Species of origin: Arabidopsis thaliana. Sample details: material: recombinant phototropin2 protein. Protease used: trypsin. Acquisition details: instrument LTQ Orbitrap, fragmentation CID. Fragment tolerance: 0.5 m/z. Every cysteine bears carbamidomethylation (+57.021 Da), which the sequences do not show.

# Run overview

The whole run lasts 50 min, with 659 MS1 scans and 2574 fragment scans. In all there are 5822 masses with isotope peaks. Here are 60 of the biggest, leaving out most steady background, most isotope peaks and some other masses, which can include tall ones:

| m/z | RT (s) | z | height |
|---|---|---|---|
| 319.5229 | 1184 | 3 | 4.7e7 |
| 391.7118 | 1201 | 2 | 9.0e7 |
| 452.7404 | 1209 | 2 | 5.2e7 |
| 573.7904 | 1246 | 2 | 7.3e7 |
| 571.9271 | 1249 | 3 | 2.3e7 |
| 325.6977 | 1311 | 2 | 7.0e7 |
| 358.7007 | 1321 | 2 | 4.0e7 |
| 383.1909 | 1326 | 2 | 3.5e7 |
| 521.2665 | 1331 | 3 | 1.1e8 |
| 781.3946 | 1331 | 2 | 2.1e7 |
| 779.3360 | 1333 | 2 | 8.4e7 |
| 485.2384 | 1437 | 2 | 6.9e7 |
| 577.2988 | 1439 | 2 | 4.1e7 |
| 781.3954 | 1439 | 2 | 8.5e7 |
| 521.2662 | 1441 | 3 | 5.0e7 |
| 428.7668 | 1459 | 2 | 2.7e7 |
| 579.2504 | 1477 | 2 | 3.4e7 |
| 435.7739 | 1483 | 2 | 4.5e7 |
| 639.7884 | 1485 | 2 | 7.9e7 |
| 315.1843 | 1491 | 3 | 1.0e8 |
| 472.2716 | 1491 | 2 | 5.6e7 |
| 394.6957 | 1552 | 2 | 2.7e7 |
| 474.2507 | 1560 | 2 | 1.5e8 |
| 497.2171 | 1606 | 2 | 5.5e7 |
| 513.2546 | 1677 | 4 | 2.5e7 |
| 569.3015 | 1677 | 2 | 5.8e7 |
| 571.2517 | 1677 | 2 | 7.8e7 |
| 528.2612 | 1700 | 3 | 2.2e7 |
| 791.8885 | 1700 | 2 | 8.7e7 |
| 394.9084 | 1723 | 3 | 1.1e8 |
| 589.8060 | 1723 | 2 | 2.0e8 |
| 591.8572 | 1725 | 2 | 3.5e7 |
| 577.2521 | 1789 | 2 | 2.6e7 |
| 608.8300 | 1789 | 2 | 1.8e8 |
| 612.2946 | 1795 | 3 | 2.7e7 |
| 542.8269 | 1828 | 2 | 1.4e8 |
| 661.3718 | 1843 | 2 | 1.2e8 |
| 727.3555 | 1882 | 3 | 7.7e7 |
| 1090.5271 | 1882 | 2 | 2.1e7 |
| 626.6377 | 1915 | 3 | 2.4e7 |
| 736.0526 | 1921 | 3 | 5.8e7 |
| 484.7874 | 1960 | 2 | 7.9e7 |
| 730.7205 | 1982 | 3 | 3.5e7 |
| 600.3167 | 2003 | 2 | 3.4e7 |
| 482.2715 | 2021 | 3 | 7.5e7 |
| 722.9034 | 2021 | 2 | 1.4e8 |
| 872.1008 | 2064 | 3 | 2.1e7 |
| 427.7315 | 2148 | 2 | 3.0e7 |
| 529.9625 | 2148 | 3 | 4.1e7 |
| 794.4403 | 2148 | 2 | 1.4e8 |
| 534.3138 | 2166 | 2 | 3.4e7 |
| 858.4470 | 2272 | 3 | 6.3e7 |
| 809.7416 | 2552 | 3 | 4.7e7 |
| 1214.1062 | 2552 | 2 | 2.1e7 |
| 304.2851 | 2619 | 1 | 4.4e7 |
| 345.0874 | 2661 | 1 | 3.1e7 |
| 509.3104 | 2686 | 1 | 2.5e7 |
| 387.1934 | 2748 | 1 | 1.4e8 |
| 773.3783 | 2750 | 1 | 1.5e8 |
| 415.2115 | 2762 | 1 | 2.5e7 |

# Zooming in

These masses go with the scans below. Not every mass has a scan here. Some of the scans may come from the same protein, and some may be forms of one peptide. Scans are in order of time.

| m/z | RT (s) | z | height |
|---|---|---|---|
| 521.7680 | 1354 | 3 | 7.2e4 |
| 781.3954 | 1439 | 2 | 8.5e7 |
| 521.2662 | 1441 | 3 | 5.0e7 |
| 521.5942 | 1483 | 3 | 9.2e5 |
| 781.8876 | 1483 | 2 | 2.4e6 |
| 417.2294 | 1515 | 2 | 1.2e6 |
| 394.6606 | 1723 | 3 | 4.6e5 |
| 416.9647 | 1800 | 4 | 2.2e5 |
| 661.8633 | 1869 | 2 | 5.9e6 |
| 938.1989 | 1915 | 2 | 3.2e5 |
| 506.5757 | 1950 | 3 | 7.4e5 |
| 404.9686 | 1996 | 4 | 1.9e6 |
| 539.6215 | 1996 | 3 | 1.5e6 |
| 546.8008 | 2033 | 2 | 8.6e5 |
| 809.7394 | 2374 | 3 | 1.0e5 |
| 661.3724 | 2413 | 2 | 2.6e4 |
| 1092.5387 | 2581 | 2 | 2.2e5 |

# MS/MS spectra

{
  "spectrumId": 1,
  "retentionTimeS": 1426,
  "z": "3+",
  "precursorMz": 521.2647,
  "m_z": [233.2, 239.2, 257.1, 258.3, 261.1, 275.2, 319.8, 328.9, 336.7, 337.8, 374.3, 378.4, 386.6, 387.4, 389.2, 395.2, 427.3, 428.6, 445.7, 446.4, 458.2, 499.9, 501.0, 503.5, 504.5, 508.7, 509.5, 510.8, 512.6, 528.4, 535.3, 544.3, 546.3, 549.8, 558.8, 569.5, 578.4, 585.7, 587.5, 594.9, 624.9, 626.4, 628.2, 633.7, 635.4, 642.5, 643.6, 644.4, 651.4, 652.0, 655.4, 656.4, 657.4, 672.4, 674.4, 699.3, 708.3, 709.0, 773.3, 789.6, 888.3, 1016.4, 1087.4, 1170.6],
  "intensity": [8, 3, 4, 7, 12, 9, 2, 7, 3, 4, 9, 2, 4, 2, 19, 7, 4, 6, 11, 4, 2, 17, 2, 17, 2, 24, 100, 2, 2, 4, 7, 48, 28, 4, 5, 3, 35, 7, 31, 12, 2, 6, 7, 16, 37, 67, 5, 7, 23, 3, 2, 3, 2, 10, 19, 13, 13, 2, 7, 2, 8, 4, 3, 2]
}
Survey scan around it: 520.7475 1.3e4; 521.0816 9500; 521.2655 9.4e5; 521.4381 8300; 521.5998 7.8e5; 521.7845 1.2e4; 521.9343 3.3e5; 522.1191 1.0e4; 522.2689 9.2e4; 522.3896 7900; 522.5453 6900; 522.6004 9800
Explained peaks:
y2 +QK: 275.2
y3 +V: 374.3
y5 +AT: 546.3
y6 +Q: 674.4
y6²⁺: 337.8
y7 +D: 789.6
y7²⁺: 395.2
y8²⁺ +T: 445.7
y10²⁺ +PE: 558.8
y11²⁺ +G: 587.5
y12²⁺ +Q: 651.4
b2 +FL: 261.1
b3 +Q: 389.2
b6 +GPE: 672.4
b7 +T: 773.3
b8 +D: 888.3
b9 +Q: 1016.4
b9²⁺: 508.7
b10 +A: 1087.4
b10²⁺: 544.3
b11²⁺ +T: 594.9
y2-H2O: 257.1
y6-H2O: 656.4
y11-H2O²⁺: 578.4
y12-H2O²⁺: 642.5
b6-NH3: 655.4
b9-H2O²⁺: 499.9
b10-H2O²⁺: 535.3
b11-H2O: 1170.6
b12-H2O²⁺: 635.4
a2: 233.2
b13²⁺ or y13²⁺: 708.3
Putative peptide: FLQGPETDQATVQK (secure)
Protein: Phototropin-2 (PHOT2, P93025)

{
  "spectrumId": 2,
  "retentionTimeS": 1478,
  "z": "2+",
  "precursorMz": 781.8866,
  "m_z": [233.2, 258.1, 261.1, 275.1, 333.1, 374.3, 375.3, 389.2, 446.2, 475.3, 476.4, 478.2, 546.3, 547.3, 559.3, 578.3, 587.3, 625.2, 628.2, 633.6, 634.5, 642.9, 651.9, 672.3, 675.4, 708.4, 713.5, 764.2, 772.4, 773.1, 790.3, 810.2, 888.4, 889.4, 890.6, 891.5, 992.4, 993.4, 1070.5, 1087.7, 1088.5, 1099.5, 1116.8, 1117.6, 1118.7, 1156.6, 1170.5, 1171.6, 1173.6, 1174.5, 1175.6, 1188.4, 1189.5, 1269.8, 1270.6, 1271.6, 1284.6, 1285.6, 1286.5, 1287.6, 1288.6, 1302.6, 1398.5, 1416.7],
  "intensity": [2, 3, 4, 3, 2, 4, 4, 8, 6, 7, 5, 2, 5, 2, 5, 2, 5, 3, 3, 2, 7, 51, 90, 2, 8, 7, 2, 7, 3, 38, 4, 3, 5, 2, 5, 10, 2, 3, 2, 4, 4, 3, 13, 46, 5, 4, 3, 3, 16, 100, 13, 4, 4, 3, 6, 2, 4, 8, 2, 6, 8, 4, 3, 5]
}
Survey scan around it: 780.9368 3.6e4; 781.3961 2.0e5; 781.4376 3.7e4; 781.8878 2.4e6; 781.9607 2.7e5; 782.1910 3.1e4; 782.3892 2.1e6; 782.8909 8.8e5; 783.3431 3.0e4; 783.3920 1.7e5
Compared with scan 1, the neutral mass is about 0.99 Da heavier. Recurring here: that scan's b2, b3, b6, b8, y2, y3, y5 and y12²⁺.
Explained peaks:
y2 +QK: 275.1
y3 +V: 374.3
y4 +T: 475.3
y5 +A: 546.3
y6 +Q(deam): 675.4
y7 +D: 790.3
y8 +T: 891.5
y10 +PE: 1117.6
y10²⁺: 559.3
y11 +G: 1174.5
y12 +Q: 1302.6
y12²⁺: 651.9
y13²⁺ +L: 708.4
b2 +FL: 261.1
b3 +Q: 389.2
b4 +G: 446.2
b6 +PE: 672.3
b8 +TD: 888.4
b10 +Q(deam)A: 1088.5
b11 +T: 1189.5
b12 +V: 1288.6
b13 +Q: 1416.7
y2-NH3: 258.1
y7-H2O: 772.4
y10-H2O: 1099.5
y11-H2O: 1156.6
y12-H2O: 1284.6
y12-NH3: 1285.6
y12-H2O²⁺: 642.9
b10-H2O: 1070.5
b12-H2O: 1270.6
a2: 233.2
precursor-H2O²⁺: 773.1
y5 13C: 547.3
b8 13C: 889.4
y10 13C: 1118.7
y11 13C: 1175.6
y12-NH3 13C: 1286.5
Putative peptide: FLQGPETDQ(deam)ATVQK (probable)
Protein: Phototropin-2 (PHOT2, P93025)

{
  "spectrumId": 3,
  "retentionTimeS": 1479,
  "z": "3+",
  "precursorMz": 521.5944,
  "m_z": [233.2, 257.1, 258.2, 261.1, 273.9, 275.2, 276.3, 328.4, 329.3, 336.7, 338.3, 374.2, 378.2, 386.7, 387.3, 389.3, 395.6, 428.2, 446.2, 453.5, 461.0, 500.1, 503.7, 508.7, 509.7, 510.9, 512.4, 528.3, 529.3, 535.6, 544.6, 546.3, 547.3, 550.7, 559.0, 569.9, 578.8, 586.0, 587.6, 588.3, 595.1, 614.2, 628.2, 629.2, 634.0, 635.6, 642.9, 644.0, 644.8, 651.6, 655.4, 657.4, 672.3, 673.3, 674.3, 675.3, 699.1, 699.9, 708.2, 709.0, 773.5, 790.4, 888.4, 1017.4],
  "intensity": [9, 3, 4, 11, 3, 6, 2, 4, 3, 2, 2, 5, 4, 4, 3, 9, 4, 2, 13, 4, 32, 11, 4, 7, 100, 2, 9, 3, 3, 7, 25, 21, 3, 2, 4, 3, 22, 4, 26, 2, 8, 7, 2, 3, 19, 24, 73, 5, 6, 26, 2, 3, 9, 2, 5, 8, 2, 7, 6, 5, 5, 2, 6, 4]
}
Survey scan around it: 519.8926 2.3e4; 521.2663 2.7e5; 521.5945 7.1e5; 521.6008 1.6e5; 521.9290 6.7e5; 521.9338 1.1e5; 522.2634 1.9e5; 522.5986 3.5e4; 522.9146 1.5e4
Same neutral mass as scan 2, in a different charge state and at about the same time. Recurring here: that scan's b6, b8, y2, y3, y5, y6, y7 and y12²⁺.
Explained peaks:
y2 +QK: 275.2
y3 +V: 374.2
y5 +AT: 546.3
y6 +Q(deam): 675.3
y7 +D: 790.4
y11²⁺: 587.6
y12²⁺ +Q: 651.6
b2 +FL: 261.1
b3 +Q: 389.3
b6 +GPE: 672.3
b8 +TD: 888.4
b9 +Q(deam): 1017.4
b9²⁺: 509.7
b10²⁺ +A: 544.6
b11²⁺ +T: 595.1
b12²⁺ +V: 644.8
y2-H2O: 257.1
y5-H2O: 528.3
y6-H2O: 657.4
y11-H2O²⁺: 578.8
y12-H2O²⁺: 642.9
b9-H2O²⁺: 500.1
a2: 233.2
b4 or y8²⁺: 446.2
y5 13C: 547.3
b6 13C: 673.3
Putative peptide: FLQGPETDQ(deam)ATVQK (secure)
Protein: Phototropin-2 (PHOT2, P93025)

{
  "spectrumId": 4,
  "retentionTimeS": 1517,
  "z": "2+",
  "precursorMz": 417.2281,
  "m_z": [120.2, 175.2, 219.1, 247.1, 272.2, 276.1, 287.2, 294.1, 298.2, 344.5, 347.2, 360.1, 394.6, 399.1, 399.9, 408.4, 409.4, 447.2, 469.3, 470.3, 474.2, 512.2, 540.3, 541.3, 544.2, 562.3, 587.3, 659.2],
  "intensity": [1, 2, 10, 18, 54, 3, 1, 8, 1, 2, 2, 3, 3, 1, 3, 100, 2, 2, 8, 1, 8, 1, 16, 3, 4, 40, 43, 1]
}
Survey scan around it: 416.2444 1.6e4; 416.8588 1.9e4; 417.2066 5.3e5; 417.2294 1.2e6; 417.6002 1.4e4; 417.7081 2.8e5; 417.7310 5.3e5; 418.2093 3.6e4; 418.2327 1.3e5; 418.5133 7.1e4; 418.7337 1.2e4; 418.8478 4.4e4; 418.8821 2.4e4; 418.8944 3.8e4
Explained peaks:
y2 +PR: 272.2
y4 +SD: 474.2
y5 +I: 587.3
y5²⁺: 294.1
b2 +FV: 247.1
b3 +I: 360.1
b4 +S: 447.2
b5 +D: 562.3
b5-H2O: 544.2
a2: 219.1
precursor-H2O²⁺: 408.4
Putative peptide: FVISDPR (secure)
Protein: Phototropin-2 (PHOT2, P93025)

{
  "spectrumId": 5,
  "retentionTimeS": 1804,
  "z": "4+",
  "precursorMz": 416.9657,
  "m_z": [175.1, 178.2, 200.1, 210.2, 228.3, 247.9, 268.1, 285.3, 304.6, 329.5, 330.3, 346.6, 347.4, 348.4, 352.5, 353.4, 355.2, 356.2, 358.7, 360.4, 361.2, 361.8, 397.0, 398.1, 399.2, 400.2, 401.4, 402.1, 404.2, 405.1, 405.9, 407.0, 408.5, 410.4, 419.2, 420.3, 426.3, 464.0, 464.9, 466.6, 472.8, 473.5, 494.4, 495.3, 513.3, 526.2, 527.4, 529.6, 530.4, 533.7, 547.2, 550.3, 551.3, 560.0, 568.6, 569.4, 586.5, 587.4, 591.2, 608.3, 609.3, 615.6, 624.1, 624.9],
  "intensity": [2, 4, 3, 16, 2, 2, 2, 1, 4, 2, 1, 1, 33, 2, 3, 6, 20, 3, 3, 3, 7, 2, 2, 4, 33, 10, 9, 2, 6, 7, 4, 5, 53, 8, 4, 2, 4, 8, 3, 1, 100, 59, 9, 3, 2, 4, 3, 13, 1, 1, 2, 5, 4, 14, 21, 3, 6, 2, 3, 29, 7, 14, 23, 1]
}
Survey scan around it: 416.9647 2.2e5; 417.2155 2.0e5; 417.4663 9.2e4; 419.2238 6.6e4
Explained peaks:
y1 +R: 175.1
y3 +PM(ox): 419.2
y3²⁺: 210.2
y6²⁺ +HLQ: 399.2
y7²⁺ +F: 472.8
y8²⁺ +I: 529.6
b4: 608.3
b8²⁺: 560.0
b9²⁺ +Q: 624.1
b3 or b7-H2O²⁺: 494.4
b4 13C: 609.3
Putative peptide: KFW(diox)NIFHLQPM(ox)R (uncertain); or KFW(diox)NLFHLQPM(ox)R (uncertain); or KFW(diox)NIFHLQP(ox)MR (outside chance)
Protein: Phototropin-2 (PHOT2, P93025) (or a close relative)

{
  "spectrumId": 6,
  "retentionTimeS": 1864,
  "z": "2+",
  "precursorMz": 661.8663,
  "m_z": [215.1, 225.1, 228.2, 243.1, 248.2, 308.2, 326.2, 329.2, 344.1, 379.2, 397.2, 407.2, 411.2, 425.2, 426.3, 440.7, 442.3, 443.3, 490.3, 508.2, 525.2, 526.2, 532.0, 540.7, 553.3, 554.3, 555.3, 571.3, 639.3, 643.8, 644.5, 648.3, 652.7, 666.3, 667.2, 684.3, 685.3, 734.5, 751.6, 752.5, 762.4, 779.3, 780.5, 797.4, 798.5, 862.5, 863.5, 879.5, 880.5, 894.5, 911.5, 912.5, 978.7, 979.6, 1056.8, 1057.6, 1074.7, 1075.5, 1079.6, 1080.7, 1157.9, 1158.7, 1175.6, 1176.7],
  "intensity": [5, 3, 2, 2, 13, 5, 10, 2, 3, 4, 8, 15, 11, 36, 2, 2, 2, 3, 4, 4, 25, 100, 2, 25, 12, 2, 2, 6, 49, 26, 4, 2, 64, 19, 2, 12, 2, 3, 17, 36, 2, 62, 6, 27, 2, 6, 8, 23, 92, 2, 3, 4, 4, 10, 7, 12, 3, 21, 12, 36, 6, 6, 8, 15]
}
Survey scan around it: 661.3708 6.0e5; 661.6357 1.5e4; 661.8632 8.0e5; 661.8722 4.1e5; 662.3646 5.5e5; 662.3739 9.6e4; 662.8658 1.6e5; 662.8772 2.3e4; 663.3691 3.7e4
Explained peaks:
y2 +TK: 248.2
y3 +Y: 411.2
y4 +N(deam): 526.2
y5 +I: 639.3
y6 +L: 752.5
y7 +Q: 880.5
y7²⁺: 440.7
y8 +V: 979.6
y8²⁺: 490.3
y9 +T: 1080.7
y9²⁺: 540.7
b2 +EI: 243.1
b3 +T: 344.1
b4 +V: 443.3
b5 +Q: 571.3
b6 +L: 684.3
b7 +I: 797.4
b8 +N(deam): 912.5
b9 +Y: 1075.5
y4-H2O: 508.2
y6-H2O: 734.5
y7-H2O: 862.5
y7-NH3: 863.5
y10-H2O: 1175.6
b2-H2O: 225.1
b3-H2O: 326.2
b4-H2O: 425.2
b5-H2O: 553.3
b6-H2O: 666.3
b8-H2O: 894.5
b9-H2O: 1057.6
a2: 215.1
b10 or y10-NH3: 1176.7
precursor-H2O²⁺: 652.7
b4-H2O 13C: 426.3
b6-H2O 13C: 667.2
b6 13C: 685.3
b7 13C: 798.5
Putative peptide: EITVQLIN(deam)YTK (secure)
Protein: Phototropin-2 (PHOT2, P93025)

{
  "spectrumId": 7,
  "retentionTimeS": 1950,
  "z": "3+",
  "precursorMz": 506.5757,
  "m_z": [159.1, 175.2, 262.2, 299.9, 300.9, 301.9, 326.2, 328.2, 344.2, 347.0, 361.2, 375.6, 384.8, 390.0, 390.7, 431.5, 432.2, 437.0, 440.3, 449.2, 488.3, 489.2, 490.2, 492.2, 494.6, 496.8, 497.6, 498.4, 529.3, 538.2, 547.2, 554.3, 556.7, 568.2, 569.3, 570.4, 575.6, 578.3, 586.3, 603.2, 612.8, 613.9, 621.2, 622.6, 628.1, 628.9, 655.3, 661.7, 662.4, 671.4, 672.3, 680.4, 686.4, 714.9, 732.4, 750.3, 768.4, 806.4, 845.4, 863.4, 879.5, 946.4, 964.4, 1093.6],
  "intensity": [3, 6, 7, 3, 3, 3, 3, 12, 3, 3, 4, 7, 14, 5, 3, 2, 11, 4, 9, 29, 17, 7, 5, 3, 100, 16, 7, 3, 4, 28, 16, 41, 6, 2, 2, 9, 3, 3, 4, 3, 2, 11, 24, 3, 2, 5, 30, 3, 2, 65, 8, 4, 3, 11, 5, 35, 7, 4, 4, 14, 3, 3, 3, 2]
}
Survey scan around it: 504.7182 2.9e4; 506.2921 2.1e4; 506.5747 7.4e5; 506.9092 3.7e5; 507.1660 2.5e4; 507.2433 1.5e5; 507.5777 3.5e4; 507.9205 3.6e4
Explained peaks:
y1 +R: 175.2
y2 +S: 262.2
y4 +EY: 554.3
y5 +T: 655.3
y5²⁺: 328.2
y6 +L: 768.4
y6²⁺: 384.8
y7²⁺ +E: 449.2
y11²⁺: 680.4
b2 +AS: 159.1
b4 +DS: 361.2
b6 +FL: 621.2
b7 +E: 750.3
b8 +L: 863.4
b8²⁺: 432.2
b9 +T: 964.4
b10 +E: 1093.6
b10²⁺: 547.2
b11²⁺ +Y: 628.9
y7-H2O²⁺: 440.3
y8-H2O²⁺: 496.8
y9-H2O²⁺: 570.4
y10-H2O²⁺: 613.9
y11-H2O²⁺: 671.4
y12-H2O²⁺: 714.9
b7-H2O: 732.4
b8-H2O: 845.4
b10-H2O²⁺: 538.2
Putative peptide: ASDSFLELTEYSR (secure)
Protein: Phototropin-2 (PHOT2, P93025) (or a close relative)

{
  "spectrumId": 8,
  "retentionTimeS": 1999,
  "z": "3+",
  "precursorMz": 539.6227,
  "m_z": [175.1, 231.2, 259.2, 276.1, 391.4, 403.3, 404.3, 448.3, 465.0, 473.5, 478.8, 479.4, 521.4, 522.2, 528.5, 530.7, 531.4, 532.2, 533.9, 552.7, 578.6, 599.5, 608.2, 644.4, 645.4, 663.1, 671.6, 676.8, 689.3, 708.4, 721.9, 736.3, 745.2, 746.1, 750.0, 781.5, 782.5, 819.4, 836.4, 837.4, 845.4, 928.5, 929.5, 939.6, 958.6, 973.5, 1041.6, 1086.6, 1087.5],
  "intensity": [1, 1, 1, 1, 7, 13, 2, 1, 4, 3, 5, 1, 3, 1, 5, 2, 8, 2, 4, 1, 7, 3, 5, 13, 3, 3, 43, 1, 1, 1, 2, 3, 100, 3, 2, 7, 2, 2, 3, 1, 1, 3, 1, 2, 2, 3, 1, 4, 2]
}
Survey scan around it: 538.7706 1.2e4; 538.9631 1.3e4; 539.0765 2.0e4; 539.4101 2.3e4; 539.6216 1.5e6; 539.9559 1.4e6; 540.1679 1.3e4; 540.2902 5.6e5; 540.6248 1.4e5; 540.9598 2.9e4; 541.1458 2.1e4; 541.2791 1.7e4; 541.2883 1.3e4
Explained peaks:
y3 +PMR: 403.3
y4 +Q: 531.4
y5 +L: 644.4
y6 +H: 781.5
y6²⁺: 391.4
y7 +F: 928.5
y7²⁺: 465.0
y8 +L: 1041.6
y8²⁺: 521.4
y9²⁺ +N: 578.6
y10²⁺ +W: 671.6
y11²⁺ +F: 745.2
b6: 836.4
b7 +H: 973.5
b8 +L: 1086.6
y3 13C: 404.3
y4 13C: 532.2
y5 13C: 645.4
y6 13C: 782.5
b6 13C: 837.4
y7 13C: 929.5
b8 13C: 1087.5
Putative peptide: KFWNLFHLQPMR (probable)
Protein: Phototropin-2 (PHOT2, P93025) (or a close relative)

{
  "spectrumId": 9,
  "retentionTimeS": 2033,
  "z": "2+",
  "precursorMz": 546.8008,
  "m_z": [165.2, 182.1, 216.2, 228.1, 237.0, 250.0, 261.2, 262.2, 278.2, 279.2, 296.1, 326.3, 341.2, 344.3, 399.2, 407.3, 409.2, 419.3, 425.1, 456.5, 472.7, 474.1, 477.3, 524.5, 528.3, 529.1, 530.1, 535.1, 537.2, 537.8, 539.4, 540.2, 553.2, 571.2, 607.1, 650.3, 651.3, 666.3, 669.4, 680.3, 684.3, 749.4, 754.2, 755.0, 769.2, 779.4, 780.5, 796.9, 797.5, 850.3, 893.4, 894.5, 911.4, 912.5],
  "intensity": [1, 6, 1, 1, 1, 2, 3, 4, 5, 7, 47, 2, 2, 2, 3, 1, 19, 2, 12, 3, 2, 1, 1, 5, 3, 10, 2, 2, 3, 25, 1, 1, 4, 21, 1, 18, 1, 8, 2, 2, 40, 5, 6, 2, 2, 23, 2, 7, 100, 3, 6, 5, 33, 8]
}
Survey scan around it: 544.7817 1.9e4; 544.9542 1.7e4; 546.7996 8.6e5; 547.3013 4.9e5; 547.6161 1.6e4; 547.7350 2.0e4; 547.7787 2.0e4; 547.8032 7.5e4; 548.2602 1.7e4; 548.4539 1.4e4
Relative to scan 6, this peptide measures about 230.13 Da lighter. Shared peaks include that scan's b5, b6 and b7. Shifted by that mass: that scan's y4 to 296.1 (y2 here), y5 to 409.2 (y3 here), y7 to 650.3 (y5 here), y8 to 749.4 (y6 here), y9 to 850.3 (y7 here).
Explained peaks:
y1 +Y: 182.1
y2 +N: 296.1
y3 +I: 409.2
y5 +QL: 650.3
y6 +V: 749.4
y7 +T: 850.3
b5: 571.2
b6 +L: 684.3
b7 +I: 797.5
b8 +N: 911.4
y2-NH3: 279.2
b4-H2O: 425.1
b5-H2O: 553.2
b6-H2O: 666.3
b7-H2O: 779.4
b8-H2O: 893.4
precursor-H2O²⁺: 537.8
y5 13C: 651.3
b8 13C: 912.5
Putative peptide: EITVQLINY (secure)
Protein: Phototropin-2 (PHOT2, P93025)

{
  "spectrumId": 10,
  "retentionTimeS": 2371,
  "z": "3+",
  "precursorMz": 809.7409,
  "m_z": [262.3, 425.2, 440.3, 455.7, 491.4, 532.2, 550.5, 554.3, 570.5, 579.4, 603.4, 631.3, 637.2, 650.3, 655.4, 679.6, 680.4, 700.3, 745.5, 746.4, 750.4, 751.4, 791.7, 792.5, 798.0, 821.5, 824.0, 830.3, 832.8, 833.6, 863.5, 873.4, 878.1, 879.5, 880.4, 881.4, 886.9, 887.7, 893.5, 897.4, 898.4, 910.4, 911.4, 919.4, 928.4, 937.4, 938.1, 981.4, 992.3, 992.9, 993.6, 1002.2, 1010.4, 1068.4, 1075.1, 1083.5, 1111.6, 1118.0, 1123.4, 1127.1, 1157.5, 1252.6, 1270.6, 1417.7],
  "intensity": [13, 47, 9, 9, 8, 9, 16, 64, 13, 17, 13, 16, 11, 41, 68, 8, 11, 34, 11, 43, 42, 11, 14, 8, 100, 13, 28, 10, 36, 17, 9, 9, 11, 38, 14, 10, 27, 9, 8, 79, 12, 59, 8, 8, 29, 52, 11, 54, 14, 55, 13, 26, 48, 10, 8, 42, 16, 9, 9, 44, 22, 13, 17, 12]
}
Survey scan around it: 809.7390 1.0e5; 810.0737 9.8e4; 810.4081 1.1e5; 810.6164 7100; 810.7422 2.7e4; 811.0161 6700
Compared with scan 7, the neutral mass is about 909.50 Da heavier. Recurring here: scan 7's y4, y5 and y11²⁺. Shifted by that mass, divided by the ion's charge: that scan's b2 to 1068.4 (b10 here), b4 to 1270.6 (b12 here), b8²⁺ to 886.9 (b16²⁺ here), b10²⁺ to 1002.2 (b18²⁺ here), b11²⁺ to 1083.5 (b19²⁺ here).
Explained peaks:
y3 +YSR: 425.2
y4 +E: 554.3
y5 +T: 655.4
y7 +EL: 897.4
y8 +L: 1010.4
y9 +F: 1157.5
y9²⁺: 579.4
y11²⁺ +DS: 680.4
y14²⁺ +FAS: 832.8
b6: 650.3
b8 +IF: 910.4
b9 +A: 981.4
b9²⁺: 491.4
b10 +S: 1068.4
b12 +DS: 1270.6
b13 +F: 1417.7
b15²⁺ +LE: 830.3
b16²⁺ +L: 886.9
b17²⁺ +T: 937.4
b18²⁺ +E: 1002.2
b19²⁺ +Y: 1083.5
b20²⁺ +S: 1127.1
y5-H2O: 637.2
y14-H2O²⁺: 824.0
b7-NH3: 746.4
b8-NH3: 893.5
b13-H2O²⁺: 700.3
b15-H2O²⁺: 821.5
b16-H2O²⁺: 878.1
b17-H2O²⁺: 928.4
b18-H2O²⁺: 992.9
b20-H2O²⁺: 1118.0
y7 13C: 898.4
b8 13C: 911.4
Putative peptide: LPDNPIIFASDSFLELTEYSR (secure)
Protein: Phototropin-2 (PHOT2, P93025) (or a close relative)

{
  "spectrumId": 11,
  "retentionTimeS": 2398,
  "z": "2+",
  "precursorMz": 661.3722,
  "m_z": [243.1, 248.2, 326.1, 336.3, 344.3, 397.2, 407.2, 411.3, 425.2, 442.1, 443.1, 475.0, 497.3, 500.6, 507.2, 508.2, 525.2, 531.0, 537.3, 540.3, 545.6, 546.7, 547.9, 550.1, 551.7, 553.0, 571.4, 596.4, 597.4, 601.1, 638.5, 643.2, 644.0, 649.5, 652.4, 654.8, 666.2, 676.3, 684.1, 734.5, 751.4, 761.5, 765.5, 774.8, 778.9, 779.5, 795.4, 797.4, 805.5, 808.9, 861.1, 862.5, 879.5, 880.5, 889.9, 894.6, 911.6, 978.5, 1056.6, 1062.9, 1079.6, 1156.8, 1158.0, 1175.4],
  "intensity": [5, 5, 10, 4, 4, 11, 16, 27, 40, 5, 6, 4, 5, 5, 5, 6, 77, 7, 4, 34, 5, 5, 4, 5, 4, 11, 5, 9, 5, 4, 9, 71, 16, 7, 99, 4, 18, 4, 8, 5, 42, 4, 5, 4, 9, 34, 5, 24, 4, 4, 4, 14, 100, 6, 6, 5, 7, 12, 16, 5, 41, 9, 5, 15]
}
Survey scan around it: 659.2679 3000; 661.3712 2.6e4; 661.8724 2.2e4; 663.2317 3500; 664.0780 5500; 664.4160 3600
Against scan 6, this peptide measures about 0.99 Da lighter. Recurring here: that scan's b2, b3, b4, b5, b7, y2, y3 and y9²⁺.
Explained peaks:
y2 +TK: 248.2
y3 +Y: 411.3
y4 +N: 525.2
y5 +I: 638.5
y6 +L: 751.4
y7 +Q: 879.5
y8 +V: 978.5
y9 +T: 1079.6
y9²⁺: 540.3
b2 +EI: 243.1
b3 +T: 344.3
b4 +V: 443.1
b5 +Q: 571.4
b7 +LI: 797.4
b8 +N: 911.6
b10 +YT: 1175.4
y4-H2O: 507.2
y4-NH3: 508.2
y7-NH3: 862.5
b3-H2O: 326.1
b4-H2O: 425.2
b6-H2O: 666.2
b7-H2O: 779.5
b8-NH3: 894.6
b9-H2O: 1056.6
precursor-H2O²⁺: 652.4
y7 13C: 880.5
Putative peptide: EITVQLINYTK (secure)
Protein: Phototropin-2 (PHOT2, P93025)

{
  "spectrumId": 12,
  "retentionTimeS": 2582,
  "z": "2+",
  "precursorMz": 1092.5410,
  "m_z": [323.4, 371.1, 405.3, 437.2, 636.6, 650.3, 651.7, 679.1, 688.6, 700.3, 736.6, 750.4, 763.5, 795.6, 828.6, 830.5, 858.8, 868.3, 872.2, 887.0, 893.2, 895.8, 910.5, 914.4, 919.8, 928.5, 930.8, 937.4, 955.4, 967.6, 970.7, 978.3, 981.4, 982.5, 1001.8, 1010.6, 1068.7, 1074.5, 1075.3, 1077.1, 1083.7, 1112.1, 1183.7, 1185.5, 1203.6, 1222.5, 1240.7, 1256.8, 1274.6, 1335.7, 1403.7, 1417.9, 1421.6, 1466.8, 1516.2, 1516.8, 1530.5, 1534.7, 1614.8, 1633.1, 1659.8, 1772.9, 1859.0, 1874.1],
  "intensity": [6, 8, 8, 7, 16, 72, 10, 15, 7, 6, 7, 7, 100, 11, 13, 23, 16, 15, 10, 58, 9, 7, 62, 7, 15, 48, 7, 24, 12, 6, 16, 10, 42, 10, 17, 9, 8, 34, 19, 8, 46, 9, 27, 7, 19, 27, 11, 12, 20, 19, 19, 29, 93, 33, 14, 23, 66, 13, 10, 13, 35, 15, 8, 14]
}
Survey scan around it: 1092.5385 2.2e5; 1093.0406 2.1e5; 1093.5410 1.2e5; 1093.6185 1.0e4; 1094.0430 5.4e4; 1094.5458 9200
Against scan 10, the neutral mass is about 243.13 Da lighter. Shared peaks include scan 10's b6, b8 and b9. Moved by the same mass: scan 10's y9 to 914.4 (y7 here).
Explained peaks:
y7: 914.4
y10 +SDS: 1203.6
y11 +A: 1274.6
y12 +F: 1421.6
y13 +I: 1534.7
y16 +NPI: 1859.0
b6: 650.3
b7 +I: 763.5
b8 +F: 910.5
b9 +A: 981.4
b11 +SD: 1183.7
b15: 1659.8
b16 +L: 1772.9
y6-NH3: 750.4
y10-H2O: 1185.5
y12-H2O: 1403.7
y13-H2O: 1516.8
precursor-H2O²⁺: 1083.7
b9 13C: 982.5
Putative peptide: LPDNPIIFASDSFLELTEY (secure)
Protein: Phototropin-2 (PHOT2, P93025) (or a close relative)

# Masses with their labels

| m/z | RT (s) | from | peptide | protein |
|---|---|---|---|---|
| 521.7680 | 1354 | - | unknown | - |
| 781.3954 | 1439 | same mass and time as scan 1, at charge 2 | FLQGPETDQATVQK | PHOT2 |
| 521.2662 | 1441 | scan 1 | FLQGPETDQATVQK | PHOT2 |
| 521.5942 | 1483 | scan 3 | FLQGPETDQ(deam)ATVQK | PHOT2 |
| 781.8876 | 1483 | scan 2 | FLQGPETDQ(deam)ATVQK | PHOT2 |
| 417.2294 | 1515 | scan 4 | FVISDPR | PHOT2 |
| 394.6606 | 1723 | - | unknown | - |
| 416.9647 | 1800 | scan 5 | KFW(diox)NIFHLQPM(ox)R (site uncertain) | PHOT2 (or a close relative) |
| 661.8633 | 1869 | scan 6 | EITVQLIN(deam)YTK | PHOT2 |
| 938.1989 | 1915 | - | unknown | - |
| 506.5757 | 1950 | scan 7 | ASDSFLELTEYSR | PHOT2 (or a close relative) |
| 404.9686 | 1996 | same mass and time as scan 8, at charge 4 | KFWNLFHLQPMR | PHOT2 (or a close relative) |
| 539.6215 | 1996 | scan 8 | KFWNLFHLQPMR | PHOT2 (or a close relative) |
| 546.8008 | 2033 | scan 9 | EITVQLINY | PHOT2 |
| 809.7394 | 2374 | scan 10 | LPDNPIIFASDSFLELTEYSR | PHOT2 (or a close relative) |
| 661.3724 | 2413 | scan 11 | EITVQLINYTK | PHOT2 |
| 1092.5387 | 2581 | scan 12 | LPDNPIIFASDSFLELTEY | PHOT2 (or a close relative) |

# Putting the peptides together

- Scans 1, 2, 3, 4, 5, 6, 7, 8, 9, 10, 11 and 12: 9 peptides of Phototropin-2 (PHOT2, P93025). These scans cover residues 391-418, 428-441, 451-461 and 465-476 of its 915 residues. 5 of the peptides could also come from a close relative.